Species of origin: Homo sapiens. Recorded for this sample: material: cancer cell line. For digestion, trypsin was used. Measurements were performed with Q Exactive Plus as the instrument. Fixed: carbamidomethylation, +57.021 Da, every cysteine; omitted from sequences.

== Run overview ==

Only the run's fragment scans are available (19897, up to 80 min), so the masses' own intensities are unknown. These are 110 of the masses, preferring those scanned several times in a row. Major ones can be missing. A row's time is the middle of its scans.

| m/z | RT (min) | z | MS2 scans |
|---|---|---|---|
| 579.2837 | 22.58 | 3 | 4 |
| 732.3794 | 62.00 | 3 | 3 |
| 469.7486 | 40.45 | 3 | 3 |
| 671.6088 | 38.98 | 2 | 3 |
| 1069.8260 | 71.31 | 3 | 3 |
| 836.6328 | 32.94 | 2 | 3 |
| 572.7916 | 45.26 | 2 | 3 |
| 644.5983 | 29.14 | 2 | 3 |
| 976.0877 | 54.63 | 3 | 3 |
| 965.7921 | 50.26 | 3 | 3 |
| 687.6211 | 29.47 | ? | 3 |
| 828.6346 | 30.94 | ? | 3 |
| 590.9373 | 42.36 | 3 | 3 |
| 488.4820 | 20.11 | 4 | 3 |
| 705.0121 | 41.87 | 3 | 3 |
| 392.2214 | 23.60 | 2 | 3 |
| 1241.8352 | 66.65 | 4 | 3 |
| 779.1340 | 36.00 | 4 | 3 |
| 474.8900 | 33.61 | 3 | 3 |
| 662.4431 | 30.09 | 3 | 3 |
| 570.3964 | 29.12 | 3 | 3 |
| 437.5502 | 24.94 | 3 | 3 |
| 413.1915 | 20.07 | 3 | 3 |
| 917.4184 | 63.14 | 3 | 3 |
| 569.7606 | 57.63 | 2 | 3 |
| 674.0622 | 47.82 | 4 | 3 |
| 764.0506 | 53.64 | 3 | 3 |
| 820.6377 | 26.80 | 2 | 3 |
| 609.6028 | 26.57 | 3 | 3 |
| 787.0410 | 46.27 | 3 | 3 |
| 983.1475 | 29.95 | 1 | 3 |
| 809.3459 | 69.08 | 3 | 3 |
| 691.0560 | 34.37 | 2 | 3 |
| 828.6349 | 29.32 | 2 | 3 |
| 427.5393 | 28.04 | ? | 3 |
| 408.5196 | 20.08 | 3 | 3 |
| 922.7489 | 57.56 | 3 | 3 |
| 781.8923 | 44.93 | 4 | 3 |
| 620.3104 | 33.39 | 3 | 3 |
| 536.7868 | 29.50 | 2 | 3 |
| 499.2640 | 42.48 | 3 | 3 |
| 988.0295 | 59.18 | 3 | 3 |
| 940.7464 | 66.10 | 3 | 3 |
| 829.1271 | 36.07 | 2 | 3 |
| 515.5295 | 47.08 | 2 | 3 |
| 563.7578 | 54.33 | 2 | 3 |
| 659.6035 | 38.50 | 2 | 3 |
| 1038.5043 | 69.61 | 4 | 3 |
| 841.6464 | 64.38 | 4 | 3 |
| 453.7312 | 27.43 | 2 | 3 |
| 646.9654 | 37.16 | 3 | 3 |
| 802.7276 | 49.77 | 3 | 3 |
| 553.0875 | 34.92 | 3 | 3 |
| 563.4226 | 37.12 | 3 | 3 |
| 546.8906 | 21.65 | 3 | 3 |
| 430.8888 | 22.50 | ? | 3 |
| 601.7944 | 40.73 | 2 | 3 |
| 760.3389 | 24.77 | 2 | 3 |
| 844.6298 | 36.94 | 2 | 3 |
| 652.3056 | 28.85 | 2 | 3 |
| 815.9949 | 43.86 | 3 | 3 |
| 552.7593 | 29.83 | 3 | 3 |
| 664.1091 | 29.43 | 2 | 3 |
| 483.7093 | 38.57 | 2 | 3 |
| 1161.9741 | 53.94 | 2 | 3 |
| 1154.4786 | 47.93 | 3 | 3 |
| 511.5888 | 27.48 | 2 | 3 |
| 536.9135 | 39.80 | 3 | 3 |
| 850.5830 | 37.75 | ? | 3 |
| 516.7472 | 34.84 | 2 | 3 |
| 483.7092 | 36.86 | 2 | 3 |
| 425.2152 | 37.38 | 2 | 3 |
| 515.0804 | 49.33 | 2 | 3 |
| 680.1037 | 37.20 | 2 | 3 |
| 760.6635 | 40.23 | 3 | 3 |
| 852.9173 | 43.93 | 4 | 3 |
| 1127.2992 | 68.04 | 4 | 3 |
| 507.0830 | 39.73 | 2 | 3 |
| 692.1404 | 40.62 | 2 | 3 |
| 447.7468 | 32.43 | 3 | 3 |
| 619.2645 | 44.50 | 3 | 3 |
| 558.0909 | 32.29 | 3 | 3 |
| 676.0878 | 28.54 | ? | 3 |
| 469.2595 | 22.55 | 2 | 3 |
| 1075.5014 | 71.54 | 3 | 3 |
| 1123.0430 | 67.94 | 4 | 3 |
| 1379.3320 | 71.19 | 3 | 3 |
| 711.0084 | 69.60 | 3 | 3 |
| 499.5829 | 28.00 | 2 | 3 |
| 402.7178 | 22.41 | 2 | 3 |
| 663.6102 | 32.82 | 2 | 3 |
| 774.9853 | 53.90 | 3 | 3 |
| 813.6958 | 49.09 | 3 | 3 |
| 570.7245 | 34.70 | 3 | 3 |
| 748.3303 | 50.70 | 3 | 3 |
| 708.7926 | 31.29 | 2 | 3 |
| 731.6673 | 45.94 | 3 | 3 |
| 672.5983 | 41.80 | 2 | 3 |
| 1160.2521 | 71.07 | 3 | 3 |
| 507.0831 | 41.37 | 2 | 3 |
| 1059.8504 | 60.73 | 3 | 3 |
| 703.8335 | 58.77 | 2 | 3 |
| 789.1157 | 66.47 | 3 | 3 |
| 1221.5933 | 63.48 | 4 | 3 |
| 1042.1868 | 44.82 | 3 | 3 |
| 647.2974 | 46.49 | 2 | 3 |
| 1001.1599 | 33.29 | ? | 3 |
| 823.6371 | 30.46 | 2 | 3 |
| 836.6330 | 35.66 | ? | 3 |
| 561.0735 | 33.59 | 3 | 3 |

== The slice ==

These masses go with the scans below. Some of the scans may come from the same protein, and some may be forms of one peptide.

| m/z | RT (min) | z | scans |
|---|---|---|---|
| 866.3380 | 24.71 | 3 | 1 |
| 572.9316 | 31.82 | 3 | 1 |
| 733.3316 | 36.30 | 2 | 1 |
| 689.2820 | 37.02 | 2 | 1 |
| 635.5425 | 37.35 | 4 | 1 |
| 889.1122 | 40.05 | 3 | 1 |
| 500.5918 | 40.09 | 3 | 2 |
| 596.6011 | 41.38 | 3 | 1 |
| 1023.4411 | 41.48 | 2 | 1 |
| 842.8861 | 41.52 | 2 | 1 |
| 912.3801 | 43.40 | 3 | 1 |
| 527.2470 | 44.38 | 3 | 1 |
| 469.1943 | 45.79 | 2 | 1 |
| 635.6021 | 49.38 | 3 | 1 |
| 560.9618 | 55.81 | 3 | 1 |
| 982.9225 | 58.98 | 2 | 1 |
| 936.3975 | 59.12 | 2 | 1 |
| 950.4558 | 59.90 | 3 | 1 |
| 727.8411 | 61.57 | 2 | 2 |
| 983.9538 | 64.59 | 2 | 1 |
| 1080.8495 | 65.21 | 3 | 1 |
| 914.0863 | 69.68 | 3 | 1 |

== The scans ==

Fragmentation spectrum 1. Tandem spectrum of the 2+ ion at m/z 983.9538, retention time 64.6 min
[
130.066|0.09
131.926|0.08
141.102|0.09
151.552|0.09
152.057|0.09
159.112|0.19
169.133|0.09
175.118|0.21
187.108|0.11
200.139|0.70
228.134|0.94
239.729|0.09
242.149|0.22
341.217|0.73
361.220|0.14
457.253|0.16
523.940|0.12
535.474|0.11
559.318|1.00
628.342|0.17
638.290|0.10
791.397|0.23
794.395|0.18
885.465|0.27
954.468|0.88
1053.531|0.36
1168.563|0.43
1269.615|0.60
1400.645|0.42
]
Peptide candidates:
1. NLLQMTDVYYS[Phospho]PTSVR: probable
Protein: Protein HEG homolog 1 (HEG1, Q9ULI3)
Explained peaks: y1 at 175.118, y3 at 361.220, y5 at 559.318, b2 at 228.134, b3 at 341.217, y6-H3PO4 at 628.342, y7-H3PO4 at 791.397, y8-H3PO4 at 954.468, y9-H3PO4 at 1053.531, y10-H3PO4 at 1168.563, y11-H3PO4 at 1269.615, y12-H3PO4 at 1400.645, a2 at 200.139, SV-CO internal at 159.112, SV internal at 187.108, LQ internal at 242.149

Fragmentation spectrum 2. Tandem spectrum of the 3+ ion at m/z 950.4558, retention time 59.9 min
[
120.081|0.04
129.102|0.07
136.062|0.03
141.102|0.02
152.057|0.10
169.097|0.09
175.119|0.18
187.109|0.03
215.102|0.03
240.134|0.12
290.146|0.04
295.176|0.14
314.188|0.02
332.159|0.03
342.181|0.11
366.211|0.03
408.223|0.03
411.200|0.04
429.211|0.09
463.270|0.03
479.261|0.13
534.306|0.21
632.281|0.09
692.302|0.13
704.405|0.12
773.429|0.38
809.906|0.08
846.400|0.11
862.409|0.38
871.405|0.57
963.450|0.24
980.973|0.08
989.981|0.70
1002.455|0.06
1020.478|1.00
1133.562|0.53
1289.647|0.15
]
Peptide candidates:
1. S[Phospho]PKPAAPAAPPFSSSSGVLGTGLCELDR: probable
Protein: Transforming growth factor beta-1-induced transcript 1 protein (TGFB1I1, O43294)
Explained peaks: y1 at 175.119, y2 at 290.146, y5 at 692.302, y7 at 862.409, y8 at 963.450, y9 at 1020.478, y10 at 1133.562, y12 at 1289.647, y19++ at 989.981, b6 at 632.281, b9 at 871.405, y19-H2O++ at 980.973, b3-H3PO4 at 295.176, b5-H3PO4 at 463.270, b6-H3PO4 at 534.306, b9-H3PO4 at 773.429, PA-CO internal at 141.102, PA internal at 169.097, PAA internal at 240.134, PFS internal at 332.159, PPF internal at 342.181, PAAPA internal at 408.223, PPFS internal at 429.211, PAAPAA internal at 479.261, imm F at 120.081

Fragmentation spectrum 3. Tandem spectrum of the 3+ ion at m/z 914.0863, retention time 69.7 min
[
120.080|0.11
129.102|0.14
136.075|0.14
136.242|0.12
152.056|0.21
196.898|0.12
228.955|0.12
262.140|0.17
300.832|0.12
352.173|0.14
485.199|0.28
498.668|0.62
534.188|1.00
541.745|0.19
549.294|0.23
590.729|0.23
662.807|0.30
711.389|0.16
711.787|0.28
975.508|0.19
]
Peptide candidates:
1. RGS[Phospho]S[Phospho]PDVHALLEITEESDAVLVDK: probable
Protein: Caveolae-associated protein 1 (CAVIN1, Q6NZI2)
Explained peaks: y2 at 262.140, y9 at 975.508, b8++ at 498.668, b9++ at 534.188, b10++ at 590.729, b12++ at 711.787, y1-H2O at 129.102, b9-H3PO4++ at 485.199, b10-H3PO4++ at 541.745, b12-H3PO4++ at 662.807

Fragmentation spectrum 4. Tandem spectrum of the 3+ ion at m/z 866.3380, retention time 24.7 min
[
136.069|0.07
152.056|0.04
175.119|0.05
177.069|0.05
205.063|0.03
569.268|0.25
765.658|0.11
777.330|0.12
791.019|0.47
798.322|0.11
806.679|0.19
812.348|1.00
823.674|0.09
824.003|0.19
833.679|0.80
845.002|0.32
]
Peptide candidates:
1. M[Oxidation]GPSGGEGM[Oxidation]EPERRDS[Phospho]QDGSSYR: unlikely
2. M[Oxidation]GPS[Phospho]GGEGM[Oxidation]EPERRDSQDGSSYR: unlikely
Protein: LIM and SH3 domain protein 1 (LASP1, Q14847), if the peptide is right
Explained peaks (top candidate): y1 at 175.119, y5 at 569.268, y7 at 812.348, y21+++ at 798.322, b2 at 205.063, a2 at 177.069, parent-H3PO4+++ at 833.679, parent-CH4SO+++ at 845.002

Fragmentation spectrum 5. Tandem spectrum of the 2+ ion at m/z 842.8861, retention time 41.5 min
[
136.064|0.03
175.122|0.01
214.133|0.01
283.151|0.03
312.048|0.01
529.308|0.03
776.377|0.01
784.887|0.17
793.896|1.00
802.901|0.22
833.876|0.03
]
Peptide candidates:
1. RGS[Phospho]LCATCGLPVTGR: likely
2. RGSLCAT[Phospho]CGLPVTGR: unlikely
Protein: Transforming growth factor beta-1-induced transcript 1 protein (TGFB1I1, O43294)
Explained peaks (top candidate): y1 at 175.122, y5 at 529.308, b2 at 214.133, b3-H3PO4 at 283.151, parent-H3PO4++ at 793.896, parent-H2O++ at 833.876

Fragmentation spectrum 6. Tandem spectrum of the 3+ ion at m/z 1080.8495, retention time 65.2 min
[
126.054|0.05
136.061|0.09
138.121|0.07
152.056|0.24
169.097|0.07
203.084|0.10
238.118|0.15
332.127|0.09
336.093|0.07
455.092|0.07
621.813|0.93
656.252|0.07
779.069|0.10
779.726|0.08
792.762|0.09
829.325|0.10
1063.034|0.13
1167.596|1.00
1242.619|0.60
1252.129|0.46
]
Peptide candidates:
1. MAEAPAS[Phospho]PAPLSPLEVELDPEFEPQSRPR: possible
Protein: Forkhead box protein O3B (FOXO3B, A0A2Z4LIS9) (or a close relative), if the peptide is right
Explained peaks: y10 at 1242.619, y10++ at 621.813, y18++ at 1063.034, b2 at 203.084, b3 at 332.127, AP internal at 169.097, PAS[Phospho] internal at 336.093

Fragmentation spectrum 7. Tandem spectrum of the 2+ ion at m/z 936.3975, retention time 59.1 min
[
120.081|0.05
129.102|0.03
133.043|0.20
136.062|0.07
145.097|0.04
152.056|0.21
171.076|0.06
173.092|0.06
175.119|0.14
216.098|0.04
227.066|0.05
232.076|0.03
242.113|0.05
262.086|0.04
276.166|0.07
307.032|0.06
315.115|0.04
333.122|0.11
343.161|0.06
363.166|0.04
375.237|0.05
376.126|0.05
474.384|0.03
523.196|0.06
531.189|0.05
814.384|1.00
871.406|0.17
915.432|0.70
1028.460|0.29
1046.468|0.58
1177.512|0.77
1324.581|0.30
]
Peptide candidates:
1. TACTNFMMTPY[Phospho]VVTR: confident
Protein: Mitogen-activated protein kinase 9 (MAPK9, P45984)
Explained peaks: y1 at 175.119, y2 at 276.166, y3 at 375.237, y6 at 814.384, y7 at 915.432, y8 at 1046.468, y9 at 1177.512, y10 at 1324.581, b2 at 173.092, b3 at 333.122, y8-H2O at 1028.460, b3-H2O at 315.115, b5-NH3 at 531.189, a2 at 145.097, TN internal at 216.098, AC internal at 232.076, CT internal at 262.086, TNF internal at 363.166, CTN internal at 376.126, CTNF internal at 523.196, imm F at 120.081, imm C(cam) at 133.043

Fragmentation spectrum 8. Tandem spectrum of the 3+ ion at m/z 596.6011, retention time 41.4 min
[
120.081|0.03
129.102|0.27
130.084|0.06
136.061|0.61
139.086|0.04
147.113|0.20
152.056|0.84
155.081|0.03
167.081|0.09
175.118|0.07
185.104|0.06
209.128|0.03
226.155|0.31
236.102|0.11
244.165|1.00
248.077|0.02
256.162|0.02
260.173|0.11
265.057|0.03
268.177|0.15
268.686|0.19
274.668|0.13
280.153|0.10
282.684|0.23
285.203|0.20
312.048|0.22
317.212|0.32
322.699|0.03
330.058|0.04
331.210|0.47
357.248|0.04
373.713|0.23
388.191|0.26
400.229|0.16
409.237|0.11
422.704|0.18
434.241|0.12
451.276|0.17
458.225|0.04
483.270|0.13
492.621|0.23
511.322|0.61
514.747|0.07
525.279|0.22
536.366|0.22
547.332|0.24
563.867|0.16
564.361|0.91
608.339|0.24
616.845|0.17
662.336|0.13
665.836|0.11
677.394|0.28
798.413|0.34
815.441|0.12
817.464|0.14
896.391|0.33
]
Peptide candidates:
1. KRPS[Phospho]LPSS[Phospho]PS[Phospho]PGLPK: probable
2. KRPS[Phospho]LPS[Phospho]SPS[Phospho]PGLPK: unlikely
Protein: Transforming growth factor beta-1-induced transcript 1 protein (TGFB1I1, O43294)
Explained peaks (top candidate): y1 at 147.113, y2 at 244.165, y3 at 357.248, y5 at 511.322, y5++ at 256.162, y7++ at 388.191, b2 at 285.203, b5 at 662.336, y1-H2O at 129.102, y1-NH3 at 130.084, y2-H2O at 226.155, y7-H3PO4 at 677.394, y8-H3PO4++ at 422.704, y10-H3PO4++ at 514.747, b2-NH3 at 268.177, b4-H3PO4 at 451.276, b5-H3PO4 at 564.361, b5-H3PO4++ at 282.684, b6-H3PO4++ at 331.210, b8-H3PO4++ at 458.225, PG internal at 155.081, PS[Phospho] internal at 265.057

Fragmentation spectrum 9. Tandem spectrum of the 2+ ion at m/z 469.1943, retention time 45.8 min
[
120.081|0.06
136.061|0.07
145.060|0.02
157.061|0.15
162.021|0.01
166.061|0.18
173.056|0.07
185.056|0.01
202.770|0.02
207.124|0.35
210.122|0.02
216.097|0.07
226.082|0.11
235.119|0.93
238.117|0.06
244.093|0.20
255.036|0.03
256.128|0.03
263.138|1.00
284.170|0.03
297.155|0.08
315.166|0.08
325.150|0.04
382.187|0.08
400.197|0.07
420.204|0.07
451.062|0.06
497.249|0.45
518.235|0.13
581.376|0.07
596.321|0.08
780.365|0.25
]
Peptide candidates:
1. SS[Phospho]SVPHPF: possible
2. S[Phospho]SSVPHPF: unlikely
Protein: Rho guanine nucleotide exchange factor 16 (ARHGEF16, Q5VV41)
Explained peaks (top candidate): y2 at 263.138, y3 at 400.197, y4 at 497.249, y5 at 596.321, b2 at 255.036, y3-H2O at 382.187, b2-H3PO4 at 157.061, b3-H3PO4 at 244.093, parent-H3PO4++ at 420.204, PH-CO internal at 207.124, PH internal at 235.119, imm F at 120.081

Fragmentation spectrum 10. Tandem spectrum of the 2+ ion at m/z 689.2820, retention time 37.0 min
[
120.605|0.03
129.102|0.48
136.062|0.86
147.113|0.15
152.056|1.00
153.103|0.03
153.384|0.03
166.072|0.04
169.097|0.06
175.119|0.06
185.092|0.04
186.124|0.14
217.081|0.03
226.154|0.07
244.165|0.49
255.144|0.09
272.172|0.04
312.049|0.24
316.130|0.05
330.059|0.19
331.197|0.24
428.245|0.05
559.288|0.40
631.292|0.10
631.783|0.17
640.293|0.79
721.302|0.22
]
Peptide candidates:
1. KGS[Phospho]GDYMPMSPK: probable
Protein: Insulin receptor substrate 1 (IRS1, P35568)
Explained peaks: y1 at 147.113, y2 at 244.165, y3 at 331.197, y5 at 559.288, b2 at 186.124, y1-H2O at 129.102, y2-H2O at 226.154, b2-NH3 at 169.097, b3-H3PO4 at 255.144, b7-H3PO4 at 721.302, parent-H3PO4++ at 640.293, SP internal at 185.092, PMS internal at 316.130

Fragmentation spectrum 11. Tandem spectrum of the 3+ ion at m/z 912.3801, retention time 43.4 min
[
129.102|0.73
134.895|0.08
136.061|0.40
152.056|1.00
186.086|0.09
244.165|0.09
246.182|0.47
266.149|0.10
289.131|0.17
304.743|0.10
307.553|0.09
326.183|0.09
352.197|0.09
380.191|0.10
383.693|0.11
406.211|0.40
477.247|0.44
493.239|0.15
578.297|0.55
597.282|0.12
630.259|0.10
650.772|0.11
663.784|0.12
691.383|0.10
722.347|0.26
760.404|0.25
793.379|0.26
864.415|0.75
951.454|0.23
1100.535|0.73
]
Peptide candidates:
1. KGGSYTQAASSDSAQGS[Phospho]DVS[Phospho]LTACKV: possible
2. KGGSYTQAASSDS[Phospho]AQGSDVS[Phospho]LTACKV: unlikely
3. KGGSYTQAASS[Phospho]DSAQGSDVS[Phospho]LTACKV: unlikely
Protein: HLA class I histocompatibility antigen, A alpha chain (HLA-A, P04439), if the peptide is right
Explained peaks (top candidate): y2 at 246.182, y3 at 406.211, y4 at 477.247, y5 at 578.297, y6 at 691.383, b5 at 493.239, b7 at 722.347, b8 at 793.379, b9 at 864.415, b10 at 951.454, y7-H3PO4 at 760.404, y12-H3PO4++ at 663.784, b6-NH3++ at 289.131, QG internal at 186.086

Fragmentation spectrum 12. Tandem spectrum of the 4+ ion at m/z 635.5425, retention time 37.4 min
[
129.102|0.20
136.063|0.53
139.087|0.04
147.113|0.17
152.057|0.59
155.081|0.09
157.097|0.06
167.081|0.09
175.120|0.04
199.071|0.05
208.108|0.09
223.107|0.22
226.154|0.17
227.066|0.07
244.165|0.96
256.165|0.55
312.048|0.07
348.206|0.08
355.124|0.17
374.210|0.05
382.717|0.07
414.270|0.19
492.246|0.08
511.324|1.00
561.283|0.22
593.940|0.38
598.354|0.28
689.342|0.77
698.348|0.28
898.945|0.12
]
Peptide candidates:
1. EDQSEDKKRPS[Phospho]LPSS[Phospho]PSPGLPK: possible
2. EDQS[Phospho]EDKKRPSLPSS[Phospho]PSPGLPK: unlikely
3. EDQSEDKKRPS[Phospho]LPS[Phospho]SPSPGLPK: unlikely
4. EDQSEDKKRPSLPS[Phospho]S[Phospho]PSPGLPK: unlikely
Protein: Transforming growth factor beta-1-induced transcript 1 protein (TGFB1I1, O43294)
Explained peaks (top candidate): y1 at 147.113, y2 at 244.165, y4 at 414.270, y5 at 511.324, y5++ at 256.165, y6 at 598.354, y7++ at 348.206, y1-H2O at 129.102, y2-H2O at 226.154, y8-H3PO4++ at 382.717, b2-H2O at 227.066, b3-H2O at 355.124, b12-H3PO4++ at 698.348, PG internal at 155.081

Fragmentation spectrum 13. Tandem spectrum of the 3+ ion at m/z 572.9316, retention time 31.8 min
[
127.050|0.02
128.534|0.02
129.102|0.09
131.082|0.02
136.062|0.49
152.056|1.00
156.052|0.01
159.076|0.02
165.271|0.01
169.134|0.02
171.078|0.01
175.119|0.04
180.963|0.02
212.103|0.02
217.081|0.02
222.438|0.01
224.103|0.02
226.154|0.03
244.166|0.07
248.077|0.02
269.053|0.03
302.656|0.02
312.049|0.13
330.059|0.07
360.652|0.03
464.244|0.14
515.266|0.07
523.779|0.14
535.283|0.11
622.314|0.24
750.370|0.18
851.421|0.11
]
Peptide candidates:
1. TS[Phospho]PTVATQTGASATSTR: likely
2. T[Phospho]SPTVATQTGASATSTR: unlikely
Protein: Protein FAM117B (FAM117B, Q6P1L5)
Explained peaks (top candidate): y1 at 175.119, y4 at 464.244, y5 at 535.283, y6 at 622.314, y8 at 750.370, y9 at 851.421, b2 at 269.053, y6-H2O++ at 302.656, b2-H3PO4 at 171.078

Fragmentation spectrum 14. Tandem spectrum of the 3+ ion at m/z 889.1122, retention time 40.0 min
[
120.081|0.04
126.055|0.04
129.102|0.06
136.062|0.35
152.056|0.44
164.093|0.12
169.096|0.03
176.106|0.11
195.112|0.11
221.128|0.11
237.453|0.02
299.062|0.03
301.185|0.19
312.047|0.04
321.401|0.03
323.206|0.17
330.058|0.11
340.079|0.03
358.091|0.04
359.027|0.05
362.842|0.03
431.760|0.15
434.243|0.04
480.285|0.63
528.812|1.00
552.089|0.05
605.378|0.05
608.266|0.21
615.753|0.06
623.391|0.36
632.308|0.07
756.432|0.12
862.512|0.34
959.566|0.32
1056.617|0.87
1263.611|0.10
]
Peptide candidates:
1. FTPPAESGS[Phospho]PSKETLPPPAAPPKPGK: unlikely
2. FT[Phospho]PPAESGSPSKETLPPPAAPPKPGK: unlikely
3. FTPPAESGSPS[Phospho]KETLPPPAAPPKPGK: unlikely
4. FTPPAESGSPSKET[Phospho]LPPPAAPPKPGK: unlikely
Protein: Ras-associated and pleckstrin homology domains-containing protein 1 (RAPH1, Q70E73), if the peptide is right
Explained peaks (top candidate): y3 at 301.185, y6 at 623.391, y9 at 862.512, y9++ at 431.760, y10 at 959.566, y10++ at 480.285, y11 at 1056.617, y11++ at 528.812, y1-H2O at 129.102, a2 at 221.128, PA internal at 169.096, PP internal at 195.112, PPK internal at 323.206, imm F at 120.081

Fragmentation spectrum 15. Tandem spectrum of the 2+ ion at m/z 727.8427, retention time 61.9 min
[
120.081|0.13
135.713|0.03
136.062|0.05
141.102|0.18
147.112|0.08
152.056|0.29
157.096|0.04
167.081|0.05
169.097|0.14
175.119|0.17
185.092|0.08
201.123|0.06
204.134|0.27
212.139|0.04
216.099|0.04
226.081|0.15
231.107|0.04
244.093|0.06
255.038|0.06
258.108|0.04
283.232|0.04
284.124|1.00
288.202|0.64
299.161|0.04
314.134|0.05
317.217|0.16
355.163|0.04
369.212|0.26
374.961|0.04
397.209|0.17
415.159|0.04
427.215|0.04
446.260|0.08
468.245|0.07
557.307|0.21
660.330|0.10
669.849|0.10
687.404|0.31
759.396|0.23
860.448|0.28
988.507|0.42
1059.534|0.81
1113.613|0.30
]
Peptide candidates:
1. S[Phospho]SSPSEILQELGK: likely
2. SS[Phospho]SPSEILQELGK: unlikely
3. SSS[Phospho]PSEILQELGK: unlikely
Protein: Glutaminase kidney isoform, mitochondrial (GLS, O94925)
Explained peaks (top candidate): y1 at 147.112, y2 at 204.134, y3 at 317.217, y4 at 446.260, y6 at 687.404, y10 at 1113.613, y10++ at 557.307, b2 at 255.038, b3-H3PO4 at 244.093, PSE internal at 314.134, PSEI internal at 427.215

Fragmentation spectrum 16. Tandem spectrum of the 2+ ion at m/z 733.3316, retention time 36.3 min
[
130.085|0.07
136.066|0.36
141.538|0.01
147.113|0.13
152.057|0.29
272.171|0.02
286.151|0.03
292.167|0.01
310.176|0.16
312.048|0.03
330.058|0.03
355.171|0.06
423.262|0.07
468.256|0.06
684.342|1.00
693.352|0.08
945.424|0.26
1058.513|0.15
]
Peptide candidates:
1. RES[Phospho]LSTSSDLYK: probable
Protein: Pumilio homolog 2 (PUM2, Q8TB72)
Explained peaks: y1 at 147.113, y2 at 310.176, y3 at 423.262, b2 at 286.151, y1-NH3 at 130.085, y2-H2O at 292.167, b3-H3PO4 at 355.171, b4-H3PO4 at 468.256, b9-H3PO4 at 945.424, b10-H3PO4 at 1058.513, parent-H3PO4++ at 684.342

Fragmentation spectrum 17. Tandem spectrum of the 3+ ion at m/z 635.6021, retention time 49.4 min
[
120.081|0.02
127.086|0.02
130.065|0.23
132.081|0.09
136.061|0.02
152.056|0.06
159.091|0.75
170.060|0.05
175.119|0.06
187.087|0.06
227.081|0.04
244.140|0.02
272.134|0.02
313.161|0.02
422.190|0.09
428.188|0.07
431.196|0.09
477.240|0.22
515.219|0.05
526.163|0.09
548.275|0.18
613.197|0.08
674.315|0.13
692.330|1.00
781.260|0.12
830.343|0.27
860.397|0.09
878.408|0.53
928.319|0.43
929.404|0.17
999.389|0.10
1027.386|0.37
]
Peptide candidates:
1. RSS[Phospho]DSWEVWGSASTNR: probable
2. RS[Phospho]SDSWEVWGSASTNR: unlikely
Protein: ADP-ribosylation factor GTPase-activating protein 1 (ARFGAP1, Q8N6T3)
Explained peaks (top candidate): y1 at 175.119, y4 at 477.240, y5 at 548.275, y7 at 692.330, y8 at 878.408, b2 at 244.140, b4 at 526.163, b5 at 613.197, b7 at 928.319, b8 at 1027.386, y2-NH3 at 272.134, y7-H2O at 674.315, y8-H2O at 860.397, y8-NH3++ at 431.196, b3-H3PO4 at 313.161, b4-H3PO4 at 428.188, b5-H3PO4 at 515.219, b6-H2O at 781.260, b7-H3PO4 at 830.343, b8-H3PO4 at 929.404, a8 at 999.389, imm W at 159.091

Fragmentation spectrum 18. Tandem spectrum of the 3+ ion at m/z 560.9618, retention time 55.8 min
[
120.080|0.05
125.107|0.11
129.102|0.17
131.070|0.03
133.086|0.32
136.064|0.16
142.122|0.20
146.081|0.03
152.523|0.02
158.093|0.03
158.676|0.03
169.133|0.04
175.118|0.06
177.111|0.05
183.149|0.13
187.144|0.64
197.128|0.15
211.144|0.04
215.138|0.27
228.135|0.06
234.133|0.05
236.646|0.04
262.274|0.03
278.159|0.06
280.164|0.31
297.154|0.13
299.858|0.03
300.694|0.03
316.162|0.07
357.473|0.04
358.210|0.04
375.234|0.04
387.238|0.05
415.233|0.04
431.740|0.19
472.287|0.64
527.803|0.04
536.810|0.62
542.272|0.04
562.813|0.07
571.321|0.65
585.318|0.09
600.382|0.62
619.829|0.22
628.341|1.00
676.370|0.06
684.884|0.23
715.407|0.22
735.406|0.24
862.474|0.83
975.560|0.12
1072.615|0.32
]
Peptide candidates:
1. LTLNS[Phospho]PIFDKPLSR: confident
Protein: Cyclin-dependent kinase 16 (CDK16, Q00536)
Explained peaks: y1 at 175.118, y3 at 375.234, y4 at 472.287, y4++ at 236.646, y5 at 600.382, y5++ at 300.694, y6 at 715.407, y6++ at 358.210, y7 at 862.474, y7++ at 431.740, y8 at 975.560, y9 at 1072.615, y9++ at 536.810, b2 at 215.138, y1-NH3 at 158.093, y4-NH3++ at 228.135, y9-H2O++ at 527.803, y10-H3PO4++ at 571.321, y11-H3PO4++ at 628.341, y12-H3PO4++ at 684.884, y13-H3PO4++ at 735.406, b2-H2O at 197.128, a2 at 187.144, PI-CO internal at 183.149, PI internal at 211.144, imm F at 120.080

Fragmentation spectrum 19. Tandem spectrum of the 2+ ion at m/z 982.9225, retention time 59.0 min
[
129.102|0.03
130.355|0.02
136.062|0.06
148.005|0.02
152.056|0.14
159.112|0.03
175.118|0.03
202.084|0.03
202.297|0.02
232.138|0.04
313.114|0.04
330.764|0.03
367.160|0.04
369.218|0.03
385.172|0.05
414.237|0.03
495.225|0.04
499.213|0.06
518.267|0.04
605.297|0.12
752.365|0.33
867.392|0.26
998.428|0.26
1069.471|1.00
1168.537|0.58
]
Peptide candidates:
1. SVS[Phospho]ENSLVAMDFSGQTGR: possible
2. S[Phospho]VSENSLVAMDFSGQTGR: possible
3. SVSENS[Phospho]LVAMDFSGQTGR: unlikely
Protein: Growth factor receptor-bound protein 10 (GRB10, Q13322)
Explained peaks (top candidate): y1 at 175.118, y2 at 232.138, y5 at 518.267, y6 at 605.297, y7 at 752.365, y8 at 867.392, y9 at 998.428, y10 at 1069.471, y11 at 1168.537, b4-H3PO4 at 385.172, b5-H3PO4 at 499.213, a2 at 159.112

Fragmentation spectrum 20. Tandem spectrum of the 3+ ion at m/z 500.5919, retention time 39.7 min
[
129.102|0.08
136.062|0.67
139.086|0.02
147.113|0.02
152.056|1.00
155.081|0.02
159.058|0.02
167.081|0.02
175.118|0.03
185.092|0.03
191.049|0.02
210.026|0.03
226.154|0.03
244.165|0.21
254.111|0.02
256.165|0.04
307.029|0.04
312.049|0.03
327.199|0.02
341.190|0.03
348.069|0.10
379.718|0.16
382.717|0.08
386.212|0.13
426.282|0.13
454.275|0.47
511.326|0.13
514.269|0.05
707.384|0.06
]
Compared with scan 8, the neutral mass is about 288.03 Da lighter. Recurring here: scan 8's y1, y2, y5 and y5++.
Peptide candidates:
1. RPSLPSS[Phospho]PSPGLPK: likely
2. RPSLPSSPS[Phospho]PGLPK: unlikely
3. RPSLPS[Phospho]SPSPGLPK: unlikely
Protein: Transforming growth factor beta-1-induced transcript 1 protein (TGFB1I1, O43294)
Explained peaks (top candidate): y1 at 147.113, y2 at 244.165, y5 at 511.326, y5++ at 256.165, b3 at 341.190, b4 at 454.275, y1-H2O at 129.102, y2-H2O at 226.154, y8-H3PO4++ at 382.717, b7-H3PO4 at 707.384, a4 at 426.282

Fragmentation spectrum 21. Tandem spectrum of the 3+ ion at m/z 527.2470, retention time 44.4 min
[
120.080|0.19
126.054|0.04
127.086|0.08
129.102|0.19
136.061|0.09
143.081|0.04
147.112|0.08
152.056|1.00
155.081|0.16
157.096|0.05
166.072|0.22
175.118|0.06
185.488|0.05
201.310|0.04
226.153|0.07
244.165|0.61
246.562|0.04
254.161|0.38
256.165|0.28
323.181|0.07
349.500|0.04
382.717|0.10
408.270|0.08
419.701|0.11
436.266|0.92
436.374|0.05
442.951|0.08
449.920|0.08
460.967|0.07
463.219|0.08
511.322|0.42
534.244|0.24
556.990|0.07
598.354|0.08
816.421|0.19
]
Compared with scan 8, this peptide measures about 208.06 Da lighter. Recurring here: that scan's y1, y2, y5 and y5++.
Peptide candidates:
1. RPS[Phospho]LPSS[Phospho]PSPGLPK: probable
2. RPS[Phospho]LPS[Phospho]SPSPGLPK: unlikely
Protein: Transforming growth factor beta-1-induced transcript 1 protein (TGFB1I1, O43294)
Explained peaks (top candidate): y1 at 147.112, y2 at 244.165, y5 at 511.322, y5++ at 256.165, y6 at 598.354, b2 at 254.161, b4 at 534.244, y1-H2O at 129.102, y2-H2O at 226.153, y8-H3PO4++ at 382.717, b3-H3PO4 at 323.181, b4-H3PO4 at 436.266, PG-CO internal at 127.086, PG internal at 155.081

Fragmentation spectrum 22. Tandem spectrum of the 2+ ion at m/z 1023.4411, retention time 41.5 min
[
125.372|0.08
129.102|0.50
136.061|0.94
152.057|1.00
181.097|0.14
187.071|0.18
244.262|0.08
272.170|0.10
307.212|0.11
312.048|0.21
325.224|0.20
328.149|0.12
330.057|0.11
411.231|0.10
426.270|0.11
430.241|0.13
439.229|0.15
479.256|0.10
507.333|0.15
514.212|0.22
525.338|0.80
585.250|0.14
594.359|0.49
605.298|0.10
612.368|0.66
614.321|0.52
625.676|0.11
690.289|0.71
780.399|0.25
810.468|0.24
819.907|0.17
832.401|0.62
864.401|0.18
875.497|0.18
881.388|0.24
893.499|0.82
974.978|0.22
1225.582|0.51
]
Peptide candidates:
1. KPVTVSPTT[Phospho]PTS[Phospho]PTEGEAS: likely
2. KPVTVSPTT[Phospho]PT[Phospho]SPTEGEAS: unlikely
Protein: Cytoplasmic dynein 1 light intermediate chain 1 (DYNC1LI1, Q9Y6G9)
Explained peaks (top candidate): y7 at 690.289, b3 at 325.224, b4 at 426.270, b5 at 525.338, b6 at 612.368, b8 at 810.468, b3-H2O at 307.212, b5-H2O at 507.333, b6-H2O at 594.359, b9-H3PO4 at 893.499, PTE internal at 328.149, PTEGE internal at 514.212, PTEGEA internal at 585.250

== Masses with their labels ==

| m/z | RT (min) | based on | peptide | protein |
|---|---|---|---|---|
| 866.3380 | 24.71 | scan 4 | M[Oxidation]GPSGGEGM[Oxidation]EPERRDS[Phospho]QDGSSYR (only a guess) | LASP1, if the peptide is right |
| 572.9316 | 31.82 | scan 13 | TS[Phospho]PTVATQTGASATSTR (site uncertain) | FAM117B |
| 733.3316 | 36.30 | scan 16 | RES[Phospho]LSTSSDLYK | PUM2 |
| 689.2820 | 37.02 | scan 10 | KGS[Phospho]GDYMPMSPK | IRS1 |
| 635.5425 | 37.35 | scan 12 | EDQSEDKKRPS[Phospho]LPSS[Phospho]PSPGLPK (site uncertain) | TGFB1I1 |
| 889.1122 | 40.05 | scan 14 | FTPPAESGS[Phospho]PSKETLPPPAAPPKPGK (only a guess) | RAPH1, if the peptide is right |
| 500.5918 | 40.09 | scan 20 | RPSLPSS[Phospho]PSPGLPK (site uncertain) | TGFB1I1 |
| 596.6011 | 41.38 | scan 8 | KRPS[Phospho]LPSS[Phospho]PS[Phospho]PGLPK (site uncertain) | TGFB1I1 |
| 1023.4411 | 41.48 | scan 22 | KPVTVSPTT[Phospho]PTS[Phospho]PTEGEAS (site uncertain) | DYNC1LI1 |
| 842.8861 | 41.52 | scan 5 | RGS[Phospho]LCATCGLPVTGR (site uncertain) | TGFB1I1 |
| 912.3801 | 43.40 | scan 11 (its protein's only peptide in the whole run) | KGGSYTQAASSDSAQGS[Phospho]DVS[Phospho]LTACKV (only a guess) | HLA-A, if the peptide is right (rests on one peptide) |
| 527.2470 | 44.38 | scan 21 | RPS[Phospho]LPSS[Phospho]PSPGLPK (site uncertain) | TGFB1I1 |
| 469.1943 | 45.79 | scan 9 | SS[Phospho]SVPHPF (site uncertain) | ARHGEF16 |
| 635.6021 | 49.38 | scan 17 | RSS[Phospho]DSWEVWGSASTNR (site uncertain) | ARFGAP1 |
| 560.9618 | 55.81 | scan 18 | LTLNS[Phospho]PIFDKPLSR | CDK16 |
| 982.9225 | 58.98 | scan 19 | SVS[Phospho]ENSLVAMDFSGQTGR (site uncertain) | GRB10 |
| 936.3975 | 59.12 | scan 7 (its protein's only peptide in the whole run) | TACTNFMMTPY[Phospho]VVTR | MAPK9 (rests on one peptide) |
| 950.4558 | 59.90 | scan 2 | S[Phospho]PKPAAPAAPPFSSSSGVLGTGLCELDR | TGFB1I1 |
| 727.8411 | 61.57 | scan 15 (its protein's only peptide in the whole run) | S[Phospho]SSPSEILQELGK (site uncertain) | GLS (rests on one peptide) |
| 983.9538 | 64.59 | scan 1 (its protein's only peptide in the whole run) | NLLQMTDVYYS[Phospho]PTSVR | HEG1 (rests on one peptide) |
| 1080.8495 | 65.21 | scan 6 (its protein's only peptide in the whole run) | MAEAPAS[Phospho]PAPLSPLEVELDPEFEPQSRPR (uncertain) | FOXO3B (or a close relative), if the peptide is right (rests on one peptide) |
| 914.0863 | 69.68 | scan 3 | RGS[Phospho]S[Phospho]PDVHALLEITEESDAVLVDK | CAVIN1 |

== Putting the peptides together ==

- Scans 2, 5, 8, 12, 20 and 21: 5 peptides of Transforming growth factor beta-1-induced transcript 1 protein (TGFB1I1, O43294). These scans cover residues 68-95, 127-148 and 401-415 of its 461 residues.